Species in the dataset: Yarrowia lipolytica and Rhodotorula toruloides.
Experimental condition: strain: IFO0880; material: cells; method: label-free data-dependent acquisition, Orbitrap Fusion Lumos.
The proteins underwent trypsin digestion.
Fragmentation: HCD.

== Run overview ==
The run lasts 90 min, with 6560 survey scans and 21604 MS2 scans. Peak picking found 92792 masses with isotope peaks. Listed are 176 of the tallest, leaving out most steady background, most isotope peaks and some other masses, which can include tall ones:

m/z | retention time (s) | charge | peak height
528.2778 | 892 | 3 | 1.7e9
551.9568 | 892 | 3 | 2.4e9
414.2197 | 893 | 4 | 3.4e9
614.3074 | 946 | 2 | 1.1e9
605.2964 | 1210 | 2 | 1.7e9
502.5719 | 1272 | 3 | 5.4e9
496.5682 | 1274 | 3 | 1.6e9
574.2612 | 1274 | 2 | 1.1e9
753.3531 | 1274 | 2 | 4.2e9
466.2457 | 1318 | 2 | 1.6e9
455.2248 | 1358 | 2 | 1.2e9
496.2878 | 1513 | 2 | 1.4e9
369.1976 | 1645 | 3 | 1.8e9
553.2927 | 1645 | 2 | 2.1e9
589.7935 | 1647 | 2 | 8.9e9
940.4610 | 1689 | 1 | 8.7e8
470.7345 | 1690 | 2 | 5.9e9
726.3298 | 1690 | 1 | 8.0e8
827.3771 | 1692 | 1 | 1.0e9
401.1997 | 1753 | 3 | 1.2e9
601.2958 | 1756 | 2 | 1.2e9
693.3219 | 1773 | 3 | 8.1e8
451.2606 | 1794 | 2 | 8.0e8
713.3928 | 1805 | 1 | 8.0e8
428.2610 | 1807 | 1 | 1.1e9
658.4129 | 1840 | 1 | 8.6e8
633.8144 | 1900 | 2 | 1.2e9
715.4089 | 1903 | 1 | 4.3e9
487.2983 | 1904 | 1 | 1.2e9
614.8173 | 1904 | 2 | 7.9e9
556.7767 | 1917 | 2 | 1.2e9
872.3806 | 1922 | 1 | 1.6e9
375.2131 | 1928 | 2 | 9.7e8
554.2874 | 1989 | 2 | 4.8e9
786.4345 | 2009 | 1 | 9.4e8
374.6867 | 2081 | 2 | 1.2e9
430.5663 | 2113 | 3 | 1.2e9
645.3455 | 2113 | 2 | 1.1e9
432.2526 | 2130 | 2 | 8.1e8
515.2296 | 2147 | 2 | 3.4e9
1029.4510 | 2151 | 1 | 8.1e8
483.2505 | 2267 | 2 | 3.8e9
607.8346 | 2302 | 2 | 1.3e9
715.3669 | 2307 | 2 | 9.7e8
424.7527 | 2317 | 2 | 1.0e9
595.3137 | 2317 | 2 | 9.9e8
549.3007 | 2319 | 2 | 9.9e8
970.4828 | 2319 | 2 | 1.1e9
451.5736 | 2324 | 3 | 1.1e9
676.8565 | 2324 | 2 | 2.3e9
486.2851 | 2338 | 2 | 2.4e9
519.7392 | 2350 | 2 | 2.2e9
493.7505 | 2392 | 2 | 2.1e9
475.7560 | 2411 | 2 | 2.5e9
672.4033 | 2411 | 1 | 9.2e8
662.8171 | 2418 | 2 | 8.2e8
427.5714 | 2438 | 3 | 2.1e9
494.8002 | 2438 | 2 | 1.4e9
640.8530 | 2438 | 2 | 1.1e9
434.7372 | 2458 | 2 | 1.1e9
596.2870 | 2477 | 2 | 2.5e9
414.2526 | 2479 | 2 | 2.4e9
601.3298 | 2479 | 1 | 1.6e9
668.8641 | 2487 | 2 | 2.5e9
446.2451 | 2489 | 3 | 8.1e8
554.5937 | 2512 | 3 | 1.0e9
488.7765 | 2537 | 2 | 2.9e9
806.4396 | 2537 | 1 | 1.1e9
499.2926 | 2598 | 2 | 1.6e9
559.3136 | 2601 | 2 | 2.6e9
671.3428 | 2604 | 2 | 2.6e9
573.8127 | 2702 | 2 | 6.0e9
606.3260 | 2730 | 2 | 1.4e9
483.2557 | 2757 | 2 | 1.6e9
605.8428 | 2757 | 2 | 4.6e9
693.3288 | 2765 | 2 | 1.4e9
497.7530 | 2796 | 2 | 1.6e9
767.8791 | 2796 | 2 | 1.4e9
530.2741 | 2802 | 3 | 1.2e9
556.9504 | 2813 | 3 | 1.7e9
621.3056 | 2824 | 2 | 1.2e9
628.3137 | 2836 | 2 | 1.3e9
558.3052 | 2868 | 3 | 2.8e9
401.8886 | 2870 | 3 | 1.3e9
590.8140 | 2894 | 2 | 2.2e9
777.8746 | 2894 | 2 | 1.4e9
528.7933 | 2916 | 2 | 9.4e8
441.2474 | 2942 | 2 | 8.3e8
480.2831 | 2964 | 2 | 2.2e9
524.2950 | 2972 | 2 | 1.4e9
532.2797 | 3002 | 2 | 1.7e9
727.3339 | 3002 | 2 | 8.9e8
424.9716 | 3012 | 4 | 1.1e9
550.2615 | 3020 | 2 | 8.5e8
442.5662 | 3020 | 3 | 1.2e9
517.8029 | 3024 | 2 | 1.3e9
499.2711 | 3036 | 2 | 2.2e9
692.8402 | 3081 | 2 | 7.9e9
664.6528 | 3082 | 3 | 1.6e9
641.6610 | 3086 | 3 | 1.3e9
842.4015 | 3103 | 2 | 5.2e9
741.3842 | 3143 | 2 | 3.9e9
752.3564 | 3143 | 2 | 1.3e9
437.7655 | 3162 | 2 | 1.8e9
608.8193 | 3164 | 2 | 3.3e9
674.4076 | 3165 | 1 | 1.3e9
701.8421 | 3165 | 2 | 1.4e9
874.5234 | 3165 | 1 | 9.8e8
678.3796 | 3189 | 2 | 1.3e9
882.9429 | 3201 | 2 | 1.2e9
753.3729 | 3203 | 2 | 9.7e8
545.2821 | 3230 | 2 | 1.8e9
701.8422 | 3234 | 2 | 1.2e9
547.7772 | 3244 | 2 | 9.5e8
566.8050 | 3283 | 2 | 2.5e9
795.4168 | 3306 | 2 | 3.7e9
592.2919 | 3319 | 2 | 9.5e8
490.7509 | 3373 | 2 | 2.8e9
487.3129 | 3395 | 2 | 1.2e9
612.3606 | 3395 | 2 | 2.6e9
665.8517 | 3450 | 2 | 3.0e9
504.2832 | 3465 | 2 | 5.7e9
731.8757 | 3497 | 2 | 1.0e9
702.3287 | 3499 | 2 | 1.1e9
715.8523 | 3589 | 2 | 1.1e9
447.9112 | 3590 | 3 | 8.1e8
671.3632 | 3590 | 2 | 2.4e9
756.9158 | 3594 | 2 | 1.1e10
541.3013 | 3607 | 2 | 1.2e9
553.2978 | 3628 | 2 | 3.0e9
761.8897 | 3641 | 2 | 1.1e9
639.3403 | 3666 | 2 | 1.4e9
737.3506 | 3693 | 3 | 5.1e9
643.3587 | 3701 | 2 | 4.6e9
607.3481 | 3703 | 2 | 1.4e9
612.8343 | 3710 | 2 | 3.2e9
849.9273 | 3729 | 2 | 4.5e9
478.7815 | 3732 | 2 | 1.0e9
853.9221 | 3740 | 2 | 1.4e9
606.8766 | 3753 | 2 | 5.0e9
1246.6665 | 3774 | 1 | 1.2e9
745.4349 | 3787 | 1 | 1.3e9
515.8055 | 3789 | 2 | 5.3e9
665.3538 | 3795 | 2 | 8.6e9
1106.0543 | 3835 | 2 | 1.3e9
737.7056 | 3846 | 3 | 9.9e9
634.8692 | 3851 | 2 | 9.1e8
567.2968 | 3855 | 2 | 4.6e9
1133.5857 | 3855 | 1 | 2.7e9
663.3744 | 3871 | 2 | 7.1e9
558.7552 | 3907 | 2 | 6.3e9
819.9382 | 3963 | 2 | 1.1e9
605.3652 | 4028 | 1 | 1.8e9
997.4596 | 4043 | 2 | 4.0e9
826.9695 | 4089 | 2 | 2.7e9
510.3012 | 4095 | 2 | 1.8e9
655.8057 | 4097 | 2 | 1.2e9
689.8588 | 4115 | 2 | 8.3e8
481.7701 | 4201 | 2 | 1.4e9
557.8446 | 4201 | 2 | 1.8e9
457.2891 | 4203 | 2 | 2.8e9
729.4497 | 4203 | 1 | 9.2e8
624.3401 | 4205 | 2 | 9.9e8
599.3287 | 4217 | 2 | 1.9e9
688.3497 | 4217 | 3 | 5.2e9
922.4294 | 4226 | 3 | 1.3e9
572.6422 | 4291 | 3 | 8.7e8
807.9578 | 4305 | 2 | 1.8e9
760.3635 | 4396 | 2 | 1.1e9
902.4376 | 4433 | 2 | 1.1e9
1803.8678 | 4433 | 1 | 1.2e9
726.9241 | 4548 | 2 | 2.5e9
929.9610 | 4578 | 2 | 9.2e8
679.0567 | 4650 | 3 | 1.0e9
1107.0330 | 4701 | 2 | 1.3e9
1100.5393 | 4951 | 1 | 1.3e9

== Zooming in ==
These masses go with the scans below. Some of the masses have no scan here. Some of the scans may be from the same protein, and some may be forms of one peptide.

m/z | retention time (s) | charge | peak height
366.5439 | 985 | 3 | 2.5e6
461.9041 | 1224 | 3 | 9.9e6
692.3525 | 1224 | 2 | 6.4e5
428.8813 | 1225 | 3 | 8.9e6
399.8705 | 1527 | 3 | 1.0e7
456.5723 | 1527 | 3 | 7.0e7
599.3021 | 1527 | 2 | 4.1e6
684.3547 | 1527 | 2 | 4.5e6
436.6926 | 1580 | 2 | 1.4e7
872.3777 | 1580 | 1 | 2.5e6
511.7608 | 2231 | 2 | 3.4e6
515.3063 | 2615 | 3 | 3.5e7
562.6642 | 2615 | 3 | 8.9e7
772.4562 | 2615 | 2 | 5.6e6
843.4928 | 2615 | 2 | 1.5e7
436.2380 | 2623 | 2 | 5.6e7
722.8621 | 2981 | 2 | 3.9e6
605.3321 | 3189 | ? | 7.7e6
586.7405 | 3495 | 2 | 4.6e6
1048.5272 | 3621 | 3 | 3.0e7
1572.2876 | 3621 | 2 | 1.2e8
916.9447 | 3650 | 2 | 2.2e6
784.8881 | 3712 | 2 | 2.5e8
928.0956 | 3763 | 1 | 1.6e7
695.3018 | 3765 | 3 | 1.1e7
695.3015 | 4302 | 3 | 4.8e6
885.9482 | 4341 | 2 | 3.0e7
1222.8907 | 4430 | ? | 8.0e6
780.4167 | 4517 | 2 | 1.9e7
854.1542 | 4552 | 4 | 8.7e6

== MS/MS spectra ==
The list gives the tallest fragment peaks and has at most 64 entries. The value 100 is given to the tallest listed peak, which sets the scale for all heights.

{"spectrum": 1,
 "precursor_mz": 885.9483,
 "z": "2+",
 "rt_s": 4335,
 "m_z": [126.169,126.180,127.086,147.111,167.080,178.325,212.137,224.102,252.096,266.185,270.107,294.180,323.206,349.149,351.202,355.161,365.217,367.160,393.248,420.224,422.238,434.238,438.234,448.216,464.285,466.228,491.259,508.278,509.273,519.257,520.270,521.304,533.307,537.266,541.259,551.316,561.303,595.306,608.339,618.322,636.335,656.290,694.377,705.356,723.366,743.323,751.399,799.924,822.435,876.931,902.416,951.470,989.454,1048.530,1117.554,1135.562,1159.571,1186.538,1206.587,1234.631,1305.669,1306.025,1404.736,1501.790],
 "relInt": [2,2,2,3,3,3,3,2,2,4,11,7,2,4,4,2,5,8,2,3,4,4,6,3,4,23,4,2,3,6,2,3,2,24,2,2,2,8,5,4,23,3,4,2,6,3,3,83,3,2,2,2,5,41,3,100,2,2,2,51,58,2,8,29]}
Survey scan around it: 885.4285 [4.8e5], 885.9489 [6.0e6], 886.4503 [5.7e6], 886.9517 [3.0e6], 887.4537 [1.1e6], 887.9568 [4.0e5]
Annotation:
  147.11 y1
  252.10 b3-H2O
  270.11 b3
  294.18 internal-PPV
  349.15 b4-H2O
  351.20 internal-GPPV
  355.16 internal-PEQ
  365.22 internal-PPVA
  367.16 b4
  393.25 y3
  438.23 a5
  448.22 b5-H2O
  464.29 internal-PPVAV
  466.23 b5
  508.28 y4
  509.27 a6
  519.26 b6-H2O
  537.27 b6
  541.26 internal-PEQVS
  551.32 internal-PPVAVS
  595.31 y5
  608.34 a7
  618.32 b7-H2O
  636.34 b7
  656.29 internal-PEQVSD
  694.38 y6
  705.36 b8-H2O
  723.37 b8
  751.40 y14++
  799.92 y15++
  822.44 y7
  951.47 y8
  1048.53 y9
  1117.55 y10-H2O
  1135.56 y10
  1159.57 b12-NH3
  1234.63 y11
  1305.67 y12
  1404.74 y13
  1501.79 y14
Candidate sequences:
- DGPPVAVSPEQVSDFVK [98%]
Protein: hydroxymethylbilane synthase (FGENESH: predicted gene_6.213, A0A0K3CFZ1)

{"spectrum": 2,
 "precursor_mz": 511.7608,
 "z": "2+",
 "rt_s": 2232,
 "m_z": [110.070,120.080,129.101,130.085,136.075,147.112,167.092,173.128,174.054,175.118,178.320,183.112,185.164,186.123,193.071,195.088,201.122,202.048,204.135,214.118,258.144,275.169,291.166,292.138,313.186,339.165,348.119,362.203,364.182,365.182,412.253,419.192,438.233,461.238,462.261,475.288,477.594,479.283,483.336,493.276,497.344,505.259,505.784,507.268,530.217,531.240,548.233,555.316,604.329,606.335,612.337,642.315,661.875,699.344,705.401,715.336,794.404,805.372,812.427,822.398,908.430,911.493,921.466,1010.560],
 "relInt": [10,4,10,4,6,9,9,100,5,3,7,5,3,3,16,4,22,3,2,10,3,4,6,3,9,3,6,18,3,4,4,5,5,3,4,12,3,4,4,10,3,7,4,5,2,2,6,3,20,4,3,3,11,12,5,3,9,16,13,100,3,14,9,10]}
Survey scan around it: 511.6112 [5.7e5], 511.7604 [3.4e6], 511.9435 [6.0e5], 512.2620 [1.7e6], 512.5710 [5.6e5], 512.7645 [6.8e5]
Annotation:
  129.10 y1-H2O
  130.09 y1-NH3
  147.11 y1
  173.13 a2
  183.11 b2-H2O
  201.12 b2
  258.14 y2-NH3
  275.17 y2
  348.12 internal-W[+31.9898]E
  362.20 y3
  419.19 b3
  461.24 y7++
  475.29 y4
  530.22 b4-H2O
  548.23 b4
  604.33 y5
  805.37 y6-NH3
  822.40 y6
  921.47 y7
Candidate sequences:
- TVW[+31.9898]EISQK [90%]
Protein: Ribonucleoside-diphosphate reductase (AAT19DRAFT_11290, A0A2S9ZXT2)

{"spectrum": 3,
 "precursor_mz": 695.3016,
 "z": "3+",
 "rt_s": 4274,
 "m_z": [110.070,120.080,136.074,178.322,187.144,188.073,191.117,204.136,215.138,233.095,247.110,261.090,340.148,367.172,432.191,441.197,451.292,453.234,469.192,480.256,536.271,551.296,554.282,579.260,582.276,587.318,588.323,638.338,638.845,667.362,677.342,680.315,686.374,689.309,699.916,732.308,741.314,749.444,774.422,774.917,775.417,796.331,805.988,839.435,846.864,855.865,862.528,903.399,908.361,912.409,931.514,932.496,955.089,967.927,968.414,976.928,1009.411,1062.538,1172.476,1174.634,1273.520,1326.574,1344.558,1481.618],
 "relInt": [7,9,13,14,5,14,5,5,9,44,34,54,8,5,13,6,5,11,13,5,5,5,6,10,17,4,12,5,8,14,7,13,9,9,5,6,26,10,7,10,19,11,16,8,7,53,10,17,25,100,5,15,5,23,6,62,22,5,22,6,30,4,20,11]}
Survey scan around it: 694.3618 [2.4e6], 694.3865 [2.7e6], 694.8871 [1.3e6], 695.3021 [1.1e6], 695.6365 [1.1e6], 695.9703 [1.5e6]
Annotation:
  110.07 immonium H
  120.08 immonium F
  136.07 immonium Y
  187.14 internal-IT-CO
  204.14 y2
  215.14 internal-IT
  233.10 a2
  261.09 b2
  367.17 internal-TQH
  432.19 y3
  480.26 internal-ITQH
  579.26 y4
  732.31 y11-H2O++
  741.31 y11++
  796.33 y12-H2O++
  846.86 y13-H2O++
  855.87 y13++
  903.40 y14-H2O++
  908.36 y6
  967.93 y15-H2O++
  968.41 y15-NH3++
  976.93 y15++
  1009.41 y7
  1172.48 y8
  1273.52 y9
  1344.56 y10
  1481.62 y11
Candidate sequences:
- MEITQHATYTC[+125.0477]TFC[+125.0477]GK [99%]
Protein: 60S ribosomal protein L37a (FGENESH: predicted gene_2.640, A0A061BBT3)

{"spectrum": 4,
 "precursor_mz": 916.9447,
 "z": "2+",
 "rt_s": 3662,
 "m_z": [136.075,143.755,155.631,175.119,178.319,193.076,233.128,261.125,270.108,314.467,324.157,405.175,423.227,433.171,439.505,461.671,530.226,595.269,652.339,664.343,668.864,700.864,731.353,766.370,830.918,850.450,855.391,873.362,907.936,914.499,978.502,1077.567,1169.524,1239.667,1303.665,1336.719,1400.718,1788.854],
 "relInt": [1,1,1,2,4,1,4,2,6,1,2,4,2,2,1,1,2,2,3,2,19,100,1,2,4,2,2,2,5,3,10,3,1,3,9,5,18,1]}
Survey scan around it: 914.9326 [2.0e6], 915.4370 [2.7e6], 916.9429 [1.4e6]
Annotation:
  136.08 immonium Y
  175.12 y1
  233.13 internal-PY-CO
  261.13 internal-PY
  270.11 b3
  324.16 internal-PPE
  405.18 a4
  433.17 b4
  530.23 b5
  652.34 y13++
  664.34 y6
  668.86 y14-CH4SO++
  700.86 y14++
  830.92 y16++
  850.45 y8
  855.39 b8
  907.94 precursor-H2O++
  914.50 y10-CH4SO
  978.50 y10
  1077.57 y11
  1239.67 y13-CH4SO
  1303.67 y13
  1336.72 y14-CH4SO
  1400.72 y14
Candidate sequences:
- GDPYPPEVGASVSAIM[+15.9949]AR [99%]
Protein: Cation-transporting ATPase (AAT19DRAFT_16275, A0A2T0A679)

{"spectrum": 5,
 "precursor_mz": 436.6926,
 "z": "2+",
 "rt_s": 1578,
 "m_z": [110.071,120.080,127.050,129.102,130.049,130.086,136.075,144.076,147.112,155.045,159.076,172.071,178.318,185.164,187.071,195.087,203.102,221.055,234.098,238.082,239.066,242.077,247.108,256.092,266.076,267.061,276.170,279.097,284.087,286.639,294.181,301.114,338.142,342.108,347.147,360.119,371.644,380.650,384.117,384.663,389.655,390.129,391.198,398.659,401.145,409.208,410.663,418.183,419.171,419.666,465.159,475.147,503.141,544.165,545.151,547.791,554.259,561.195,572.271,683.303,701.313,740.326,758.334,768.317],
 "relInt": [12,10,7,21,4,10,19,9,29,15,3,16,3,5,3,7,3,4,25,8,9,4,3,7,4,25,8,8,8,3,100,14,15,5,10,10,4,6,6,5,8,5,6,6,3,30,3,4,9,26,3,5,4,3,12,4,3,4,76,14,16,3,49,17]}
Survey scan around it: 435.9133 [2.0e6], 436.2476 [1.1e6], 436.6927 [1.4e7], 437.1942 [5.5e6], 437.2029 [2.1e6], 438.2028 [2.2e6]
Annotation:
  120.08 immonium F
  129.10 y1-H2O
  130.09 y1-NH3
  136.08 immonium Y
  144.08 a2
  147.11 y1
  155.05 b2-NH3
  159.08 internal-GE-CO
  172.07 b2
  187.07 internal-GE
  276.17 y2-H2O
  279.10 internal-YD
  284.09 b3-NH3
  286.64 y4++
  294.18 y2
  301.11 b3
  391.20 y3-H2O
  409.21 y3
  465.16 internal-GEYD
  554.26 y4-H2O
  561.20 b5-H2O
  572.27 y4
  683.30 y5-H2O
  701.31 y5
  740.33 y6-H2O
  758.33 y6
Candidate sequences:
- NGEYDFK [99%]
Protein: Ribonucleoside-diphosphate reductase (AAT19DRAFT_11290, A0A2S9ZXT2)

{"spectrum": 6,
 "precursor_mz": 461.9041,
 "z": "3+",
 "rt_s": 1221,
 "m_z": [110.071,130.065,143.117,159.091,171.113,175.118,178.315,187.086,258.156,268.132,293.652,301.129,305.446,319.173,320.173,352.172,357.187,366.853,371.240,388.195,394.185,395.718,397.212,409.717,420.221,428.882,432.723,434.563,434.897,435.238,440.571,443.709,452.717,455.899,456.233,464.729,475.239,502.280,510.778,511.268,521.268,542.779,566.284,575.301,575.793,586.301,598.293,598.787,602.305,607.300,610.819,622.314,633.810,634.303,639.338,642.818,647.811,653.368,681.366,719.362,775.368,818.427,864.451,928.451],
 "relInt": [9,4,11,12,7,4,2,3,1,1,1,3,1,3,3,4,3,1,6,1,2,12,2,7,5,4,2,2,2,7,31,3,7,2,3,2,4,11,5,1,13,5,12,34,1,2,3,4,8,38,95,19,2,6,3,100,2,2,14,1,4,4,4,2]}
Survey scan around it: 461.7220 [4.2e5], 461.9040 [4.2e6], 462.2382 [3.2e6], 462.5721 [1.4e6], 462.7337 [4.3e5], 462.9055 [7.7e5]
Annotation:
  110.07 immonium H
  143.12 a2
  171.11 b2
  175.12 y1
  258.16 y2-CH4SO
  320.17 y5-CH4SO++
  352.17 y5++
  357.19 internal-AER
  371.24 y3-CH4SO
  409.72 b7++
  428.88 y10+++
  435.24 y3
  440.57 precursor-CH4SO+++
  455.90 precursor-H2O+++
  456.23 precursor-NH3+++
  464.73 y7++
  475.24 b8++
  502.28 y4-CH4SO
  510.78 y8-CH4SO++
  542.78 y8++
  566.28 y4
  575.30 y9-CH4SO++
  598.29 y9-H2O++
  598.79 y9-NH3++
  607.30 y9++
  610.82 y10-CH4SO++
  633.81 y10-H2O++
  634.30 y10-NH3++
  639.34 y5-CH4SO
  642.82 y10++
  653.37 a6
  681.37 b6
  818.43 b7
  864.45 y7-CH4SO
  928.45 y7
Candidate sequences:
- VAERPQHMLM[+15.9949]R [99%]
Protein: Ribonucleoside-diphosphate reductase (AAT19DRAFT_11290, A0A2S9ZXT2)
Probably co-isolated: GGWTTTSGR, 2+, precursor 461.72. Ions: b3 301.13, y3 319.17, y4 420.22, y5 521.27, y6 622.31

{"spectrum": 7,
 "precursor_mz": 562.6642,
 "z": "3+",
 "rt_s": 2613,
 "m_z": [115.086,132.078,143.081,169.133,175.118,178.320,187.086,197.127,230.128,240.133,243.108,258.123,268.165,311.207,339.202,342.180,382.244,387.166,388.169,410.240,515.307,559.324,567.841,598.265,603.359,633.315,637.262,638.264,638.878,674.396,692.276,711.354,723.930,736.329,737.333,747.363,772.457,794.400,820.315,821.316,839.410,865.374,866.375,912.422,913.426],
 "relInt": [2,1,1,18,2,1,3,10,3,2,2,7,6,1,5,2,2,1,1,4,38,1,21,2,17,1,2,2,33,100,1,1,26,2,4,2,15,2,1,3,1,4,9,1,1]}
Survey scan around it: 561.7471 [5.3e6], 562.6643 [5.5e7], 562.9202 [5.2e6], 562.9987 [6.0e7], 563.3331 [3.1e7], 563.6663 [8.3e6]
Annotation:
  115.09 a2
  143.08 b2
  169.13 internal-PV-CO
  175.12 y1
  197.13 internal-PV
  240.13 b3
  268.17 internal-APV
  311.21 a4
  339.20 b4
  382.24 a5
  410.24 b5
  515.31 y16+++
  559.32 b13++
  567.84 y11++
  603.36 y12++
  638.88 y13++
  674.40 y14++
  723.93 y15++
  772.46 y16++
Candidate sequences:
- AAPVAAAPVAAARPSPIR [90%]
Protein: Ribonucleoside-diphosphate reductase (AAT19DRAFT_11290, A0A2S9ZXT2)

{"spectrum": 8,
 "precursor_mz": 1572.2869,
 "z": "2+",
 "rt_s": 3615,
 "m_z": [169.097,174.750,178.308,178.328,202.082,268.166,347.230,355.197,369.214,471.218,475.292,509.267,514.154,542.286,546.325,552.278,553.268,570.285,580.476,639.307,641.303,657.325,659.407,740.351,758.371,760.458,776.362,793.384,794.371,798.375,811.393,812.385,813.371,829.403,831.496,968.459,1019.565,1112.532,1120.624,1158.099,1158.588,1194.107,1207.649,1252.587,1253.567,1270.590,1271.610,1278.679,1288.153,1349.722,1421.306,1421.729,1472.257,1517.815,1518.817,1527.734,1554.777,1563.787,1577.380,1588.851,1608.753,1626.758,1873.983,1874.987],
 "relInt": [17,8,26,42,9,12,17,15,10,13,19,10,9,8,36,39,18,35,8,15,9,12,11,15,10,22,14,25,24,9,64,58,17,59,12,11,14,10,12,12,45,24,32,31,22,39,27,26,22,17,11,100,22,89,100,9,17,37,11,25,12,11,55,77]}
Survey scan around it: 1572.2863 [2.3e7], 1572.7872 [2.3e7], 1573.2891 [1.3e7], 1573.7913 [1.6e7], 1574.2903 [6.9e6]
Annotation:
  169.10 internal-PA
  202.08 b2
  268.17 internal-PAV
  347.23 y3
  355.20 internal-PAVS
  369.21 internal-TPAV
  471.22 b5
  475.29 y4
  546.33 y5
  552.28 b6-H2O
  553.27 b6-NH3
  570.29 b6
  639.31 b7-H2O
  657.33 b7
  659.41 y6
  740.35 b8-H2O
  758.37 b8
  760.46 y7
  811.39 b9-H2O
  812.39 b9-NH3
  829.40 b9
  831.50 y8
  1019.57 y10
  1112.53 b12
  1120.62 y11
  1158.10 y25++
  1207.65 y12
  1252.59 b14-H2O
  1253.57 b14-NH3
  1270.59 b14
  1278.68 y13
  1349.72 y14
  1517.82 y16
  1518.82 y16 iso1
  1563.79 precursor-NH3++
  1588.85 y17
  1608.75 b18-H2O
  1626.76 b18
  1873.98 y20
  1874.99 y20 iso1
Candidate sequences:
- SNTPAVSTAPADSAPSTAPAAASTSTATLAQSIK [99%]
Protein: Dolichyl-diphosphooligosaccharide--protein glycosyltransferase subunit OST2 (FGENESH: predicted gene_6.337, A0A0K3CCS0)

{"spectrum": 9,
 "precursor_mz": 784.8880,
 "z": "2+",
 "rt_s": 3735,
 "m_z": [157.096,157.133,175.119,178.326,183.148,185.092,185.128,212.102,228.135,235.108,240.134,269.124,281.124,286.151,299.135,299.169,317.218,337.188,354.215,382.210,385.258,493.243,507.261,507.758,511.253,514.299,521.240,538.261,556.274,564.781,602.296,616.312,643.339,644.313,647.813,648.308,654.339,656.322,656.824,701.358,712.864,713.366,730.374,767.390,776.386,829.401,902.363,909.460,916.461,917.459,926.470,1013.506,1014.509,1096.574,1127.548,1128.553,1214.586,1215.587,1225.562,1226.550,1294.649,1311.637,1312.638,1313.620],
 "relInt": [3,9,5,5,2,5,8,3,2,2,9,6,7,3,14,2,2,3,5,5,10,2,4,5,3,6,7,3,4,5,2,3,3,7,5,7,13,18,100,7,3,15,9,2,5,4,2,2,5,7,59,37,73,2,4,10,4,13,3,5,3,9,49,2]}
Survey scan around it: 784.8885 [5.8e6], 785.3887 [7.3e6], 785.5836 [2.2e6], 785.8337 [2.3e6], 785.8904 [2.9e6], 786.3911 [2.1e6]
Annotation:
  175.12 y1
  240.13 b3-H2O
  281.12 internal-PSN-H2O
  299.14 internal-PSN
  337.19 b4-H2O
  385.26 y3
  507.26 y8++
  514.30 y4
  538.26 b6-H2O
  556.27 b6
  643.34 y5
  647.81 y11-NH3++
  656.32 y11++
  712.86 y12++
  730.37 y6
  916.46 y7
  1013.51 y8
  1127.55 y9
  1214.59 y10
  1311.64 y11
Candidate sequences:
- GSLPSNPWSEEPLR [99%]
Protein: BY PROTMAP: gi|647401616|emb|CDR47978.1| RHTO0S15e04522g1_1 [Rhodosporidium toruloides] (FGENESH: predicted gene_7.352, A0A0K3CLL9)

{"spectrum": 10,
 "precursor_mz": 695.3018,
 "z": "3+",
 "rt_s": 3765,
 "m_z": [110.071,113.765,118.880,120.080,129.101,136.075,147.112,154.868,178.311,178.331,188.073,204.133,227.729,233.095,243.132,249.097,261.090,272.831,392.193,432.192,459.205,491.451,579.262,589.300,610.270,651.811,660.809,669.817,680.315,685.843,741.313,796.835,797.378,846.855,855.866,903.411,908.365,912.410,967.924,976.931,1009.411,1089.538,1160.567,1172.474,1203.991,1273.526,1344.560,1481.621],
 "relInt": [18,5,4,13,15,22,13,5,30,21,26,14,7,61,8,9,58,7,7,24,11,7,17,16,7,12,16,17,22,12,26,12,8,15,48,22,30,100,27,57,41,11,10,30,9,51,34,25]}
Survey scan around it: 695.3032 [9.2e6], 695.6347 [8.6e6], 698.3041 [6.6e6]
Same precursor as scan 3, but 8 min earlier. Shared peaks include that scan's y7, y8, y9, y10, y11, y11++, y13++ and y15++.
Annotation:
  110.07 immonium H
  120.08 immonium F
  129.10 y1-H2O
  136.08 immonium Y
  147.11 y1
  204.13 y2
  233.10 a2
  243.13 internal-EI
  261.09 b2
  432.19 y3
  579.26 y4
  680.32 y5
  741.31 y11++
  796.84 y12-NH3++
  846.86 y13-H2O++
  855.87 y13++
  903.41 y14-H2O++
  908.37 y6
  967.92 y15-H2O++
  976.93 y15++
  1009.41 y7
  1172.47 y8
  1273.53 y9
  1344.56 y10
  1481.62 y11
Candidate sequences:
- MEITQHATYTC[+125.0477]TFC[+125.0477]GK [99%]
Protein: 60S ribosomal protein L37a (FGENESH: predicted gene_2.640, A0A061BBT3)

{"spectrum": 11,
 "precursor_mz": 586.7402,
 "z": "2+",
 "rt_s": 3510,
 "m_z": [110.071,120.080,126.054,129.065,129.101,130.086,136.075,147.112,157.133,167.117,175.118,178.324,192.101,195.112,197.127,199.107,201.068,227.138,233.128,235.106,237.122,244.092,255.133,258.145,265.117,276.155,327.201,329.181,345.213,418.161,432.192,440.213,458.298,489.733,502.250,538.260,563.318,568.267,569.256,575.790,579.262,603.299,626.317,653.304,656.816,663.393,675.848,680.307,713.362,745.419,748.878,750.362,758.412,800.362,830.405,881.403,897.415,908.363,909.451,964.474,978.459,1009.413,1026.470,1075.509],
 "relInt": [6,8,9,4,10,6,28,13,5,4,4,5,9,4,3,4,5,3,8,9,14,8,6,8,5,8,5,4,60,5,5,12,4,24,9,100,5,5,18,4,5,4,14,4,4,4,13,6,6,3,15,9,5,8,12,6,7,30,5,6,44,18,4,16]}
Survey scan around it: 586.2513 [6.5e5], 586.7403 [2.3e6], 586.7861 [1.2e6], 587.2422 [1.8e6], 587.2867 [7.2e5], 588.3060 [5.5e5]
Compared with scan 3, this peptide measures about 911.42 Da lighter. Recurring here: scan 3's y3, y4, y6 and y7.
Annotation:
  120.08 immonium F
  129.10 y1-H2O
  130.09 y1-NH3
  136.08 immonium Y
  147.11 y1
  237.12 a2
  265.12 b2
  432.19 y3
  579.26 y4
  680.31 y5
  908.36 y6
  1009.41 y7
Candidate sequences:
- YTC[+125.0477]TFC[+125.0477]GK [99%]
Protein: 60S ribosomal protein L37a (FGENESH: predicted gene_2.640, A0A061BBT3)

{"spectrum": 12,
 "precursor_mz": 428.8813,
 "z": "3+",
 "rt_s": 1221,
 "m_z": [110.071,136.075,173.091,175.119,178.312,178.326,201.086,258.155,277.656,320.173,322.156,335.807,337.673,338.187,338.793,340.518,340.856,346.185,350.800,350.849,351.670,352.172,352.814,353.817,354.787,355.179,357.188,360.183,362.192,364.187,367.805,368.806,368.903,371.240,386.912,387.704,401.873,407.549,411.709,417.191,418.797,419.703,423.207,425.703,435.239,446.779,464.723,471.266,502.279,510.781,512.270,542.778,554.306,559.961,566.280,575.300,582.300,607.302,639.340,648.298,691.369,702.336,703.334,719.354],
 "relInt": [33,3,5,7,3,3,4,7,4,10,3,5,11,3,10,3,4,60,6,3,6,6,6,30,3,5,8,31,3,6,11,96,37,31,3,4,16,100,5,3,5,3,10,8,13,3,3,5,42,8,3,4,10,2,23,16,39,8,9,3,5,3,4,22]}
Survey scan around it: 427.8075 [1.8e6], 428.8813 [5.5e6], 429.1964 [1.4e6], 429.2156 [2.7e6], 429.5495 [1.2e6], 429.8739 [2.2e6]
Relative to scan 6, the neutral mass is about 99.07 Da lighter. The two peak together, so the shorter may have broken off the longer in the ion source. The peaks in common include scan 6's y1, y3, y4, y5++, y7++, y8++ and y9++. Shifted by that mass, divided by the ion's charge: scan 6's b6 to 582.30 (b5 here), b7 to 719.35 (b6 here), b7++ to 360.18 (b6++ here), b8++ to 425.70 (b7++ here).
Annotation:
  110.07 immonium H
  173.09 a2
  175.12 y1
  201.09 b2
  258.16 y2-CH4SO
  320.17 y5-CH4SO++
  322.16 y2
  351.67 b6-NH3++
  352.17 y5++
  357.19 b3
  360.18 b6++
  371.24 y3-CH4SO
  407.55 precursor-CH4SO+++
  417.19 b7-NH3++
  423.21 precursor-NH3+++
  425.70 b7++
  435.24 y3
  464.72 y7++
  502.28 y4-CH4SO
  510.78 y8-CH4SO++
  542.78 y8++
  554.31 a5
  566.28 y4
  575.30 y9-CH4SO++
  582.30 b5
  607.30 y9++
  639.34 y5-CH4SO
  702.34 b6-NH3
  703.33 y5
  719.35 b6
Candidate sequences:
- AERPQHMLM[+15.9949]R [99%]
Protein: Ribonucleoside-diphosphate reductase (AAT19DRAFT_11290, A0A2S9ZXT2)

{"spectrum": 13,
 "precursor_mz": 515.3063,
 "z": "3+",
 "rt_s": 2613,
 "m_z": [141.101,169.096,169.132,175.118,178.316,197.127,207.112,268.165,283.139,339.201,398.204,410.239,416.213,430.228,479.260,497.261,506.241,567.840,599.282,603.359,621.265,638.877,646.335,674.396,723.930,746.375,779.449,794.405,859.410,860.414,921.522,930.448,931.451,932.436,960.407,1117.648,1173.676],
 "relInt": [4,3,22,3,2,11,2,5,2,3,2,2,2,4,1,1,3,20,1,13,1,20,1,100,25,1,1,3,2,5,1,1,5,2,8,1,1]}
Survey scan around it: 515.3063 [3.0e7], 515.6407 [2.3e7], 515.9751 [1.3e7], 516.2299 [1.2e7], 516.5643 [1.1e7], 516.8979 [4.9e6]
Relative to scan 7, this peptide measures about 142.07 Da lighter. The two peak together, so the shorter may have broken off the longer in the ion source. Shared peaks include scan 7's y1, y11++, y12++, y13++, y14++ and y15++. Shifted by that mass: that scan's b4 to 197.13 (b2 here), b5 to 268.17 (b3 here).
Annotation:
  141.10 internal-AP-CO
  169.10 internal-AP
  169.13 a2
  175.12 y1
  197.13 b2
  268.17 b3
  339.20 b4
  410.24 b5
  567.84 y11++
  603.36 y12++
  638.88 y13++
  674.40 y14++
  723.93 y15++
  779.45 y7-NH3
  921.52 y9-NH3
  1117.65 y11-NH3
Candidate sequences:
- PVAAAPVAAARPSPIR [90%]
Protein: Ribonucleoside-diphosphate reductase (AAT19DRAFT_11290, A0A2S9ZXT2)

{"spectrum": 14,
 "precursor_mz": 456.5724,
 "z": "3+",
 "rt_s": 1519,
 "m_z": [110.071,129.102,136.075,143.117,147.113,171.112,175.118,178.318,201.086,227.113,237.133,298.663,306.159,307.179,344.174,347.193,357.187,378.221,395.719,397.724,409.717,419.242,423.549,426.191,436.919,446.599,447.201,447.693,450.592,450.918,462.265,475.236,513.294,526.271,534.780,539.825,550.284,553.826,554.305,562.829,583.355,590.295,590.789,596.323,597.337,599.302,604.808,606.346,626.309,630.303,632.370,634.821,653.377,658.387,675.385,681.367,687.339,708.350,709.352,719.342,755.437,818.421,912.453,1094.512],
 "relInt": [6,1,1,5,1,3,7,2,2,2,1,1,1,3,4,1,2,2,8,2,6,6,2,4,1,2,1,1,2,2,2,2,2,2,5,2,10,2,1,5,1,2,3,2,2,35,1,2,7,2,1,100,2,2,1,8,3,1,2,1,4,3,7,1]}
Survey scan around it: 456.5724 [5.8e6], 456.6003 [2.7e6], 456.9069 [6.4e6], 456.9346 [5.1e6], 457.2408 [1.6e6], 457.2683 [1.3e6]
Relative to scan 6, this peptide measures about 16.00 Da lighter. Recurring here: scan 6's b2, b6, b7, b7++, b8++ and y1. Moved by the same mass, divided by the ion's charge: that scan's y3 to 419.24, y4 to 550.28, y5++ to 344.17, y7 to 912.45, y8++ to 534.78.
Annotation:
  110.07 immonium H
  143.12 a2
  171.11 b2
  175.12 y1
  201.09 internal-AE
  306.16 y2
  344.17 y5++
  357.19 internal-AER
  409.72 b7++
  419.24 y3
  423.55 y10+++
  475.24 b8++
  526.27 y8-NH3++
  534.78 y8++
  550.28 y4
  590.30 y9-H2O++
  590.79 y9-NH3++
  599.30 y9++
  626.31 y10-NH3++
  634.82 y10++
  681.37 b6
  687.34 y5
  818.42 b7
  912.45 y7
Candidate sequences:
- VAERPQHMLMR [99%]
Protein: Ribonucleoside-diphosphate reductase (AAT19DRAFT_11290, A0A2S9ZXT2)

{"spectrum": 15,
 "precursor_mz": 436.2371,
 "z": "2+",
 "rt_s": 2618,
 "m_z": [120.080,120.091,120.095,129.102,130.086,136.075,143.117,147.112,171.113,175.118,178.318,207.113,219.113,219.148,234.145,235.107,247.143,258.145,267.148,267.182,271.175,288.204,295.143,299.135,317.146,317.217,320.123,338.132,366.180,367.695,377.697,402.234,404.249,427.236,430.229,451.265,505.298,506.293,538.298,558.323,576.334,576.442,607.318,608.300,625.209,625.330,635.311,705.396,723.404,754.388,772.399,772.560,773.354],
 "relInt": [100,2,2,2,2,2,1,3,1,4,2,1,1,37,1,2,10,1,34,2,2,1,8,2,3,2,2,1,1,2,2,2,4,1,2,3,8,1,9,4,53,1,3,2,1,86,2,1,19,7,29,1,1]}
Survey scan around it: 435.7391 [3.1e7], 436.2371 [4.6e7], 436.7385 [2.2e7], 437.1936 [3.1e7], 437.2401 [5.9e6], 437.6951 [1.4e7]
Annotation:
  120.08 immonium F
  136.08 immonium Y
  175.12 y1
  207.11 internal-FS-CO
  219.15 a2
  235.11 internal-FS
  247.14 b2
  271.18 y2-NH3
  288.20 y2
  320.12 internal-SSY-H2O
  338.13 internal-SSY
  377.70 y6-H2O++
  427.24 precursor-H2O++
  451.27 y3
  538.30 y4
  607.32 y5-H2O
  608.30 y5-NH3
  625.33 y5
  754.39 y6-H2O
  772.40 y6
Candidate sequences:
- VFSSYLR [98%]
Protein: BY PROTMAP: gi|647401616|emb|CDR47978.1| RHTO0S15e04522g1_1 [Rhodosporidium toruloides] (FGENESH: predicted gene_7.352, A0A0K3CLL9)
Probably co-isolated: FFATSGIK, 2+, precursor 435.74. Ions: y1 147.11, b2 295.14, y3 317.22, b3 366.18, y4 404.25, y5 505.30, y6 576.33, y7 723.40

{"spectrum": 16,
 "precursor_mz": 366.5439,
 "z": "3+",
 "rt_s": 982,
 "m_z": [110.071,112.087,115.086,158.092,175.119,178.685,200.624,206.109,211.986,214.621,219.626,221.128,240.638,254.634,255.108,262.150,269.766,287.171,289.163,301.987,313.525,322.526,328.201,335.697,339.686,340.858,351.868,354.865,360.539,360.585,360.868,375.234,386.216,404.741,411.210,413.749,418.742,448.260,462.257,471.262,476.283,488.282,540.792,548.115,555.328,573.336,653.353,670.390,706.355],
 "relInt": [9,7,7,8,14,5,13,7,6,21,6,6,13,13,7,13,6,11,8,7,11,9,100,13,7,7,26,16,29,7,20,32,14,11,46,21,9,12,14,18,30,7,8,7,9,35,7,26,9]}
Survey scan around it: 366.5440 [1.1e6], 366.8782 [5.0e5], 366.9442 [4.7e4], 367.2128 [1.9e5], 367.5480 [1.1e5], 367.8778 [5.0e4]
Annotation:
  112.09 immonium R-NH3
  158.09 y1-NH3
  175.12 y1
  206.11 b3-NH3++
  214.62 b3++
  254.63 b4-NH3++
  255.11 b2-NH3
  262.15 y2
  287.17 y5++
  328.20 y8+++
  335.70 y6++
  360.54 precursor-H2O+++
  360.87 precursor-NH3+++
  375.23 y3
  404.74 y7-H2O++
  411.21 b3-NH3
  413.75 y7++
  418.74 b7++
  462.26 b8++
  476.28 y4
  555.33 y5-H2O
  573.34 y5
  670.39 y6
Candidate sequences:
- DRRPPTLSR [99%]
Protein: RING-type E3 ubiquitin transferase (PEX10, A0A191UP95)

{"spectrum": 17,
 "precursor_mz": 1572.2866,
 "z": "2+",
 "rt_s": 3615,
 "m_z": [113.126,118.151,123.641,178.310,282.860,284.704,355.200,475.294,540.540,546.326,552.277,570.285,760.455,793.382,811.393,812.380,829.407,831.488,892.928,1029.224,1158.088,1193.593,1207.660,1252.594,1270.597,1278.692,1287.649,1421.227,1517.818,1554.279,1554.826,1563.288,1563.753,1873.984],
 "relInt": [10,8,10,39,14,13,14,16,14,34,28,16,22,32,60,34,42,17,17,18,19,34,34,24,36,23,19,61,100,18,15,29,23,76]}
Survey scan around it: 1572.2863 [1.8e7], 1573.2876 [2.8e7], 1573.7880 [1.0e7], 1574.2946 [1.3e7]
The same precursor as scan 8 and at about the same time. Shared peaks include that scan's y5, y7, y8, y12, y13, y16, y20 and y25++.
Annotation:
  355.20 internal-PAVS
  475.29 y4
  546.33 y5
  552.28 b6-H2O
  570.29 b6
  760.46 y7
  811.39 b9-H2O
  812.38 b9-NH3
  829.41 b9
  831.49 y8
  1158.09 y25++
  1193.59 y26++
  1207.66 y12
  1252.59 b14-H2O
  1270.60 b14
  1278.69 y13
  1287.65 y28++
  1421.23 y31++
  1517.82 y16
  1563.29 precursor-H2O++
  1563.75 precursor-NH3++
  1873.98 y20
Candidate sequences:
- SNTPAVSTAPADSAPSTAPAAASTSTATLAQSIK [90%]
Protein: Dolichyl-diphosphooligosaccharide--protein glycosyltransferase subunit OST2 (FGENESH: predicted gene_6.337, A0A0K3CCS0)

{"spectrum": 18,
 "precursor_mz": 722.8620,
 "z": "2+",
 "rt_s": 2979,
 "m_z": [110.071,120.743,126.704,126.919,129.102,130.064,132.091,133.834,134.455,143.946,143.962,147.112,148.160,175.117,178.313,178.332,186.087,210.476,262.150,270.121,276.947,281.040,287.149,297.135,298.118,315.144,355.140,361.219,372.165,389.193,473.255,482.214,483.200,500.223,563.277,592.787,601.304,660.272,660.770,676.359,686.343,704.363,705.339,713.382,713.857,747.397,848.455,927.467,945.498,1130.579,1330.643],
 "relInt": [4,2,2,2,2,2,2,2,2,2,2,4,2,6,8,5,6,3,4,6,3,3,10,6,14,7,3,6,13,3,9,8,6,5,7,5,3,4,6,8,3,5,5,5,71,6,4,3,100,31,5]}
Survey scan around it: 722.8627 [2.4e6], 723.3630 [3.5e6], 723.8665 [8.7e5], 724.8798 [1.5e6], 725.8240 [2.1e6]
Annotation:
  175.12 y1
  186.09 internal-GQ
  262.15 y2
  287.15 a2
  297.14 b2-H2O
  298.12 b2-NH3
  315.14 b2
  355.14 b3-NH3
  361.22 y3
  372.17 b3
  473.26 y9++
  482.21 b4-H2O
  483.20 b4-NH3
  500.22 b4
  563.28 y5
  676.36 y6
  713.86 precursor-H2O++
  747.40 y7
  945.50 y9
  1130.58 y11
Candidate sequences:
- QWGQPTALSDVSR [99%]
Protein: BY PROTMAP: gi|647401616|emb|CDR47978.1| RHTO0S15e04522g1_1 [Rhodosporidium toruloides] (FGENESH: predicted gene_7.352, A0A0K3CLL9)

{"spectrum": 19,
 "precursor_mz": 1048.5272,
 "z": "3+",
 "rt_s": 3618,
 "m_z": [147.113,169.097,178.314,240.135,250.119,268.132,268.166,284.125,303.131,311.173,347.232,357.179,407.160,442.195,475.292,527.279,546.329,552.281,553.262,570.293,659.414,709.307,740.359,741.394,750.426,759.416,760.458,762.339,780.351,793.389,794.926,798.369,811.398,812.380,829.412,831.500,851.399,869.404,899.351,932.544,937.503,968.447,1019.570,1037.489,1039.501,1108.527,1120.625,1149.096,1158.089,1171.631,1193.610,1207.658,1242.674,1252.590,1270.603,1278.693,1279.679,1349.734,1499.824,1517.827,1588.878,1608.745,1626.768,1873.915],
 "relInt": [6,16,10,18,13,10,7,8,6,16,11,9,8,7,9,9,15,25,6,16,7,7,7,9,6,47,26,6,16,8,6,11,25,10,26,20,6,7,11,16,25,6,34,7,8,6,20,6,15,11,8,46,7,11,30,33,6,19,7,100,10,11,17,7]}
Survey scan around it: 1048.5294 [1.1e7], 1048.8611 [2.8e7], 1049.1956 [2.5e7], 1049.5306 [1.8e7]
The same neutral mass as scan 8, at another charge and at about the same time. Recurring here: that scan's y10, y11, y12, y13, y14, y16, y17 and y25++.
Annotation:
  147.11 y1
  169.10 internal-PA
  240.14 internal-APA
  268.17 internal-PAV
  284.13 internal-PAD
  303.13 b3
  311.17 internal-APAA
  347.23 y3
  357.18 internal-STAP
  442.20 internal-PADSA
  475.29 y4
  546.33 y5
  552.28 b6-H2O
  553.26 b6-NH3
  570.29 b6
  659.41 y6
  740.36 b8-H2O
  759.42 y16++
  760.46 y7
  794.93 y17++
  811.40 b9-H2O
  812.38 b9-NH3
  829.41 b9
  831.50 y8
  932.54 y9
  937.50 y20++
  1019.57 y10
  1120.63 y11
  1149.10 y25-H2O++
  1158.09 y25++
  1193.61 y26++
  1207.66 y12
  1252.59 b14-H2O
  1270.60 b14
  1278.69 y13
  1349.73 y14
  1499.82 y16-H2O
  1517.83 y16
  1588.88 y17
  1608.75 b18-H2O
  1626.77 b18
Candidate sequences:
- SNTPAVSTAPADSAPSTAPAAASTSTATLAQSIK [99%]
Protein: Dolichyl-diphosphooligosaccharide--protein glycosyltransferase subunit OST2 (FGENESH: predicted gene_6.337, A0A0K3CCS0)

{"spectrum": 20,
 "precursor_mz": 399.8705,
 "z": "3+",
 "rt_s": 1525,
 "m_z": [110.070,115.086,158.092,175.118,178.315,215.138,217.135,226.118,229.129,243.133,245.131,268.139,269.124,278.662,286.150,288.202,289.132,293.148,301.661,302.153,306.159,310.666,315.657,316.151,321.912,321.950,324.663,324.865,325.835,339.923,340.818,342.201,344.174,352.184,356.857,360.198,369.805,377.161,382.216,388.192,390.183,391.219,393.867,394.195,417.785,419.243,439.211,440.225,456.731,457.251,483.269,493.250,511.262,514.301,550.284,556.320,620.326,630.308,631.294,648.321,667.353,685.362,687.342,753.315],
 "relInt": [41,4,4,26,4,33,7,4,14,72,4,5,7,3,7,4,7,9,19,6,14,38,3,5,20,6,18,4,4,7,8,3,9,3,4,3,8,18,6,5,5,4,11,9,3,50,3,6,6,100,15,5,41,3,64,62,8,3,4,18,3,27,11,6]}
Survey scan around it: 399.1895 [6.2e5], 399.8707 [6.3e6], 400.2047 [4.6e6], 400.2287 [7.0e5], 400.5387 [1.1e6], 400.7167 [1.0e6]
Relative to scan 14, the neutral mass is about 170.11 Da lighter. The two peak together, so the shorter may have broken off the longer in the ion source. Shared peaks include that scan's y1, y2, y3, y4, y5 and y5++. Shifted by that mass, divided by the ion's charge: scan 14's b6 to 511.26 (b4 here), b7 to 648.32 (b5 here), b7++ to 324.66 (b5++ here), b8++ to 390.18 (b6++ here).
Annotation:
  110.07 immonium H
  158.09 y1-NH3
  175.12 y1
  268.14 b2-H2O
  269.12 b2-NH3
  286.15 b2
  289.13 y2-NH3
  306.16 y2
  315.66 b5-H2O++
  316.15 b5-NH3++
  324.66 b5++
  344.17 y5++
  356.86 y8+++
  382.22 internal-RPQ
  390.18 b6++
  393.87 precursor-H2O+++
  394.20 precursor-NH3+++
  419.24 y3
  456.73 y7++
  483.27 a4
  493.25 b4-H2O
  511.26 b4
  550.28 y4
  620.33 a5
  630.31 b5-H2O
  631.29 b5-NH3
  648.32 b5
  687.34 y5
Candidate sequences:
- ERPQHMLMR [99%]
Protein: Ribonucleoside-diphosphate reductase (AAT19DRAFT_11290, A0A2S9ZXT2)

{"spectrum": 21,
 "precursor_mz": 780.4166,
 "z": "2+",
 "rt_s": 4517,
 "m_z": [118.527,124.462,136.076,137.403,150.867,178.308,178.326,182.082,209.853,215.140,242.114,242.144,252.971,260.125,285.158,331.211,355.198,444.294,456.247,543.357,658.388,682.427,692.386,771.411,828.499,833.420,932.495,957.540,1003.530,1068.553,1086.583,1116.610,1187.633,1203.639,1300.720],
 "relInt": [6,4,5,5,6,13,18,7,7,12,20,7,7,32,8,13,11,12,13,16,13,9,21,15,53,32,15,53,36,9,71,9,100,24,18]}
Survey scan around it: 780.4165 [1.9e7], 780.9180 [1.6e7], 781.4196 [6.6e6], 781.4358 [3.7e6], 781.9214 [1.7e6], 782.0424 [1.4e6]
Annotation:
  215.14 internal-TL
  242.11 b3-H2O
  260.13 b3
  331.21 y3
  355.20 b4-H2O
  444.29 y4
  456.25 b5-H2O
  543.36 y5
  658.39 y6
  692.39 y13-H2O++
  771.41 precursor-H2O++
  828.50 y8
  957.54 y9
  1086.58 y10
  1187.63 y11
  1300.72 y12
Candidate sequences:
- TGTLTEEGLDVLGVR [99%]
Protein: Cation-transporting ATPase (AAT19DRAFT_16275, A0A2T0A679)

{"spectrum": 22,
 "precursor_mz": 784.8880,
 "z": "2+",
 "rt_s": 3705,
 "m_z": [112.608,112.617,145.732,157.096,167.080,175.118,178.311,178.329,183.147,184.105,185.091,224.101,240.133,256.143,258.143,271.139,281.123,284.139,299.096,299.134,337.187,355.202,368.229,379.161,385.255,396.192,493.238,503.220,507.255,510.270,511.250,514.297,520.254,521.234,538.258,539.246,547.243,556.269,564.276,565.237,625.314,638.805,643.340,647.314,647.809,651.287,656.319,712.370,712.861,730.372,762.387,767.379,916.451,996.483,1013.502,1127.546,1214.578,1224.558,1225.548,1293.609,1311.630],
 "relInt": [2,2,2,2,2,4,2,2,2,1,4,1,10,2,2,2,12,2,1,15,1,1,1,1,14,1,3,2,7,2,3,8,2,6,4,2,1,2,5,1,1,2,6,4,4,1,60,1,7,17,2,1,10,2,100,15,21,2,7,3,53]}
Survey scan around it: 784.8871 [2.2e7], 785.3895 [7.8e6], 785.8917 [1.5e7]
Same precursor as scan 9. Recurring here: that scan's y7, y8, y8++, y9, y10, y11, y11++ and y12++.
Annotation:
  157.10 internal-PS-CO
  167.08 internal-PS-H2O
  175.12 y1
  185.09 internal-PS
  240.13 b3-H2O
  256.14 internal-PW-CO
  258.14 b3
  281.12 internal-PSN-H2O
  284.14 internal-PW
  299.13 internal-PSN
  337.19 b4-H2O
  368.23 y3-NH3
  385.26 y3
  507.26 y8++
  514.30 y4
  538.26 b6-H2O
  539.25 b6-NH3
  556.27 b6
  564.28 y9++
  643.34 y5
  647.31 y11-H2O++
  647.81 y11-NH3++
  656.32 y11++
  712.86 y12++
  730.37 y6
  916.45 y7
  996.48 y8-NH3
  1013.50 y8
  1127.55 y9
  1214.58 y10
  1293.61 y11-H2O
  1311.63 y11
Candidate sequences:
- GSLPSNPWSEEPLR [99%]
Protein: BY PROTMAP: gi|647401616|emb|CDR47978.1| RHTO0S15e04522g1_1 [Rhodosporidium toruloides] (FGENESH: predicted gene_7.352, A0A0K3CLL9)

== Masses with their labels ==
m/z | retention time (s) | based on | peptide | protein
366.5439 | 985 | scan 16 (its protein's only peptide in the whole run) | DRRPPTLSR | PEX10 (rests on one peptide)
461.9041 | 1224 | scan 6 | VAERPQHMLM[+15.9949]R | Ribonucleoside-diphosphate reductase (A0A2S9ZXT2)
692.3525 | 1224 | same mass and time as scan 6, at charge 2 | VAERPQHMLM[+15.9949]R | Ribonucleoside-diphosphate reductase (A0A2S9ZXT2)
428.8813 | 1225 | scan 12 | AERPQHMLM[+15.9949]R | Ribonucleoside-diphosphate reductase (A0A2S9ZXT2)
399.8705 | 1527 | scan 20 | ERPQHMLMR | Ribonucleoside-diphosphate reductase (A0A2S9ZXT2)
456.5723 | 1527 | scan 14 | VAERPQHMLMR | Ribonucleoside-diphosphate reductase (A0A2S9ZXT2)
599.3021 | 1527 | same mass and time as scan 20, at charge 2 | ERPQHMLMR | Ribonucleoside-diphosphate reductase (A0A2S9ZXT2)
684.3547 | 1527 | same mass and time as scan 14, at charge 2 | VAERPQHMLMR | Ribonucleoside-diphosphate reductase (A0A2S9ZXT2)
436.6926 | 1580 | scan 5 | NGEYDFK | Ribonucleoside-diphosphate reductase (A0A2S9ZXT2)
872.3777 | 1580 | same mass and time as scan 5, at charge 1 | NGEYDFK | Ribonucleoside-diphosphate reductase (A0A2S9ZXT2)
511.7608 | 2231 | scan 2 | TVW[+31.9898]EISQK | Ribonucleoside-diphosphate reductase (A0A2S9ZXT2)
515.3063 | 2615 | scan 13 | PVAAAPVAAARPSPIR | Ribonucleoside-diphosphate reductase (A0A2S9ZXT2)
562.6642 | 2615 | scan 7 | AAPVAAAPVAAARPSPIR | Ribonucleoside-diphosphate reductase (A0A2S9ZXT2)
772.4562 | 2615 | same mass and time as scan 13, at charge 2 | PVAAAPVAAARPSPIR | Ribonucleoside-diphosphate reductase (A0A2S9ZXT2)
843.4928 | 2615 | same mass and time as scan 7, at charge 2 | AAPVAAAPVAAARPSPIR | Ribonucleoside-diphosphate reductase (A0A2S9ZXT2)
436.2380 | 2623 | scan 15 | VFSSYLR | BY PROTMAP: gi|647401616|emb|CDR47978.1| RHTO0S15e04522g1_1 [Rhodosporidium toruloides] (A0A0K3CLL9)
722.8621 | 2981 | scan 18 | QWGQPTALSDVSR | BY PROTMAP: gi|647401616|emb|CDR47978.1| RHTO0S15e04522g1_1 [Rhodosporidium toruloides] (A0A0K3CLL9)
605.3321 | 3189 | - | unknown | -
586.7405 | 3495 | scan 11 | YTC[+125.0477]TFC[+125.0477]GK | 60S ribosomal protein L37a (A0A061BBT3)
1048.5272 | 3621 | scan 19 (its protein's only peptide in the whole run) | SNTPAVSTAPADSAPSTAPAAASTSTATLAQSIK | Dolichyl-diphosphooligosaccharide--protein glycosyltransferase subunit OST2 (A0A0K3CCS0) (rests on one peptide)
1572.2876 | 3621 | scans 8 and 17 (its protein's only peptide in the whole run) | SNTPAVSTAPADSAPSTAPAAASTSTATLAQSIK | Dolichyl-diphosphooligosaccharide--protein glycosyltransferase subunit OST2 (A0A0K3CCS0) (rests on one peptide)
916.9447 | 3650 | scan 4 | GDPYPPEVGASVSAIM[+15.9949]AR | Cation-transporting ATPase (A0A2T0A679)
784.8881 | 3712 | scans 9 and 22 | GSLPSNPWSEEPLR | BY PROTMAP: gi|647401616|emb|CDR47978.1| RHTO0S15e04522g1_1 [Rhodosporidium toruloides] (A0A0K3CLL9)
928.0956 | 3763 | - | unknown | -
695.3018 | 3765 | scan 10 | MEITQHATYTC[+125.0477]TFC[+125.0477]GK | 60S ribosomal protein L37a (A0A061BBT3)
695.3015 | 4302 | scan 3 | MEITQHATYTC[+125.0477]TFC[+125.0477]GK | 60S ribosomal protein L37a (A0A061BBT3)
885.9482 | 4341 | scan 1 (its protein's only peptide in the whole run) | DGPPVAVSPEQVSDFVK | hydroxymethylbilane synthase (A0A0K3CFZ1) (rests on one peptide)
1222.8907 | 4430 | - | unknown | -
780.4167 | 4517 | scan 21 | TGTLTEEGLDVLGVR | Cation-transporting ATPase (A0A2T0A679)
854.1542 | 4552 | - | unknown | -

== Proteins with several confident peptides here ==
- Scans 2, 5, 6, 7, 12, 13, 14 and 20: 7 peptides of Ribonucleoside-diphosphate reductase (AAT19DRAFT_11290, A0A2S9ZXT2). These scans cover residues 164-174, 458-464, 693-700 and 779-796 of its 932 residues.
- Scans 3, 10 and 11: 2 peptides of 60S ribosomal protein L37a (FGENESH: predicted gene_2.640, A0A061BBT3). These scans cover residues 29-44 of its 92 residues.
- Scans 4 and 21: 2 peptides of Cation-transporting ATPase (AAT19DRAFT_16275, A0A2T0A679). These scans cover residues 780-794 and 1682-1699 of its 1839 residues.
- Scans 9, 15, 18 and 22: 3 peptides of BY PROTMAP: gi|647401616|emb|CDR47978.1| RHTO0S15e04522g1_1 [Rhodosporidium toruloides] (FGENESH: predicted gene_7.352, A0A0K3CLL9). These scans cover residues 394-427 of its 633 residues.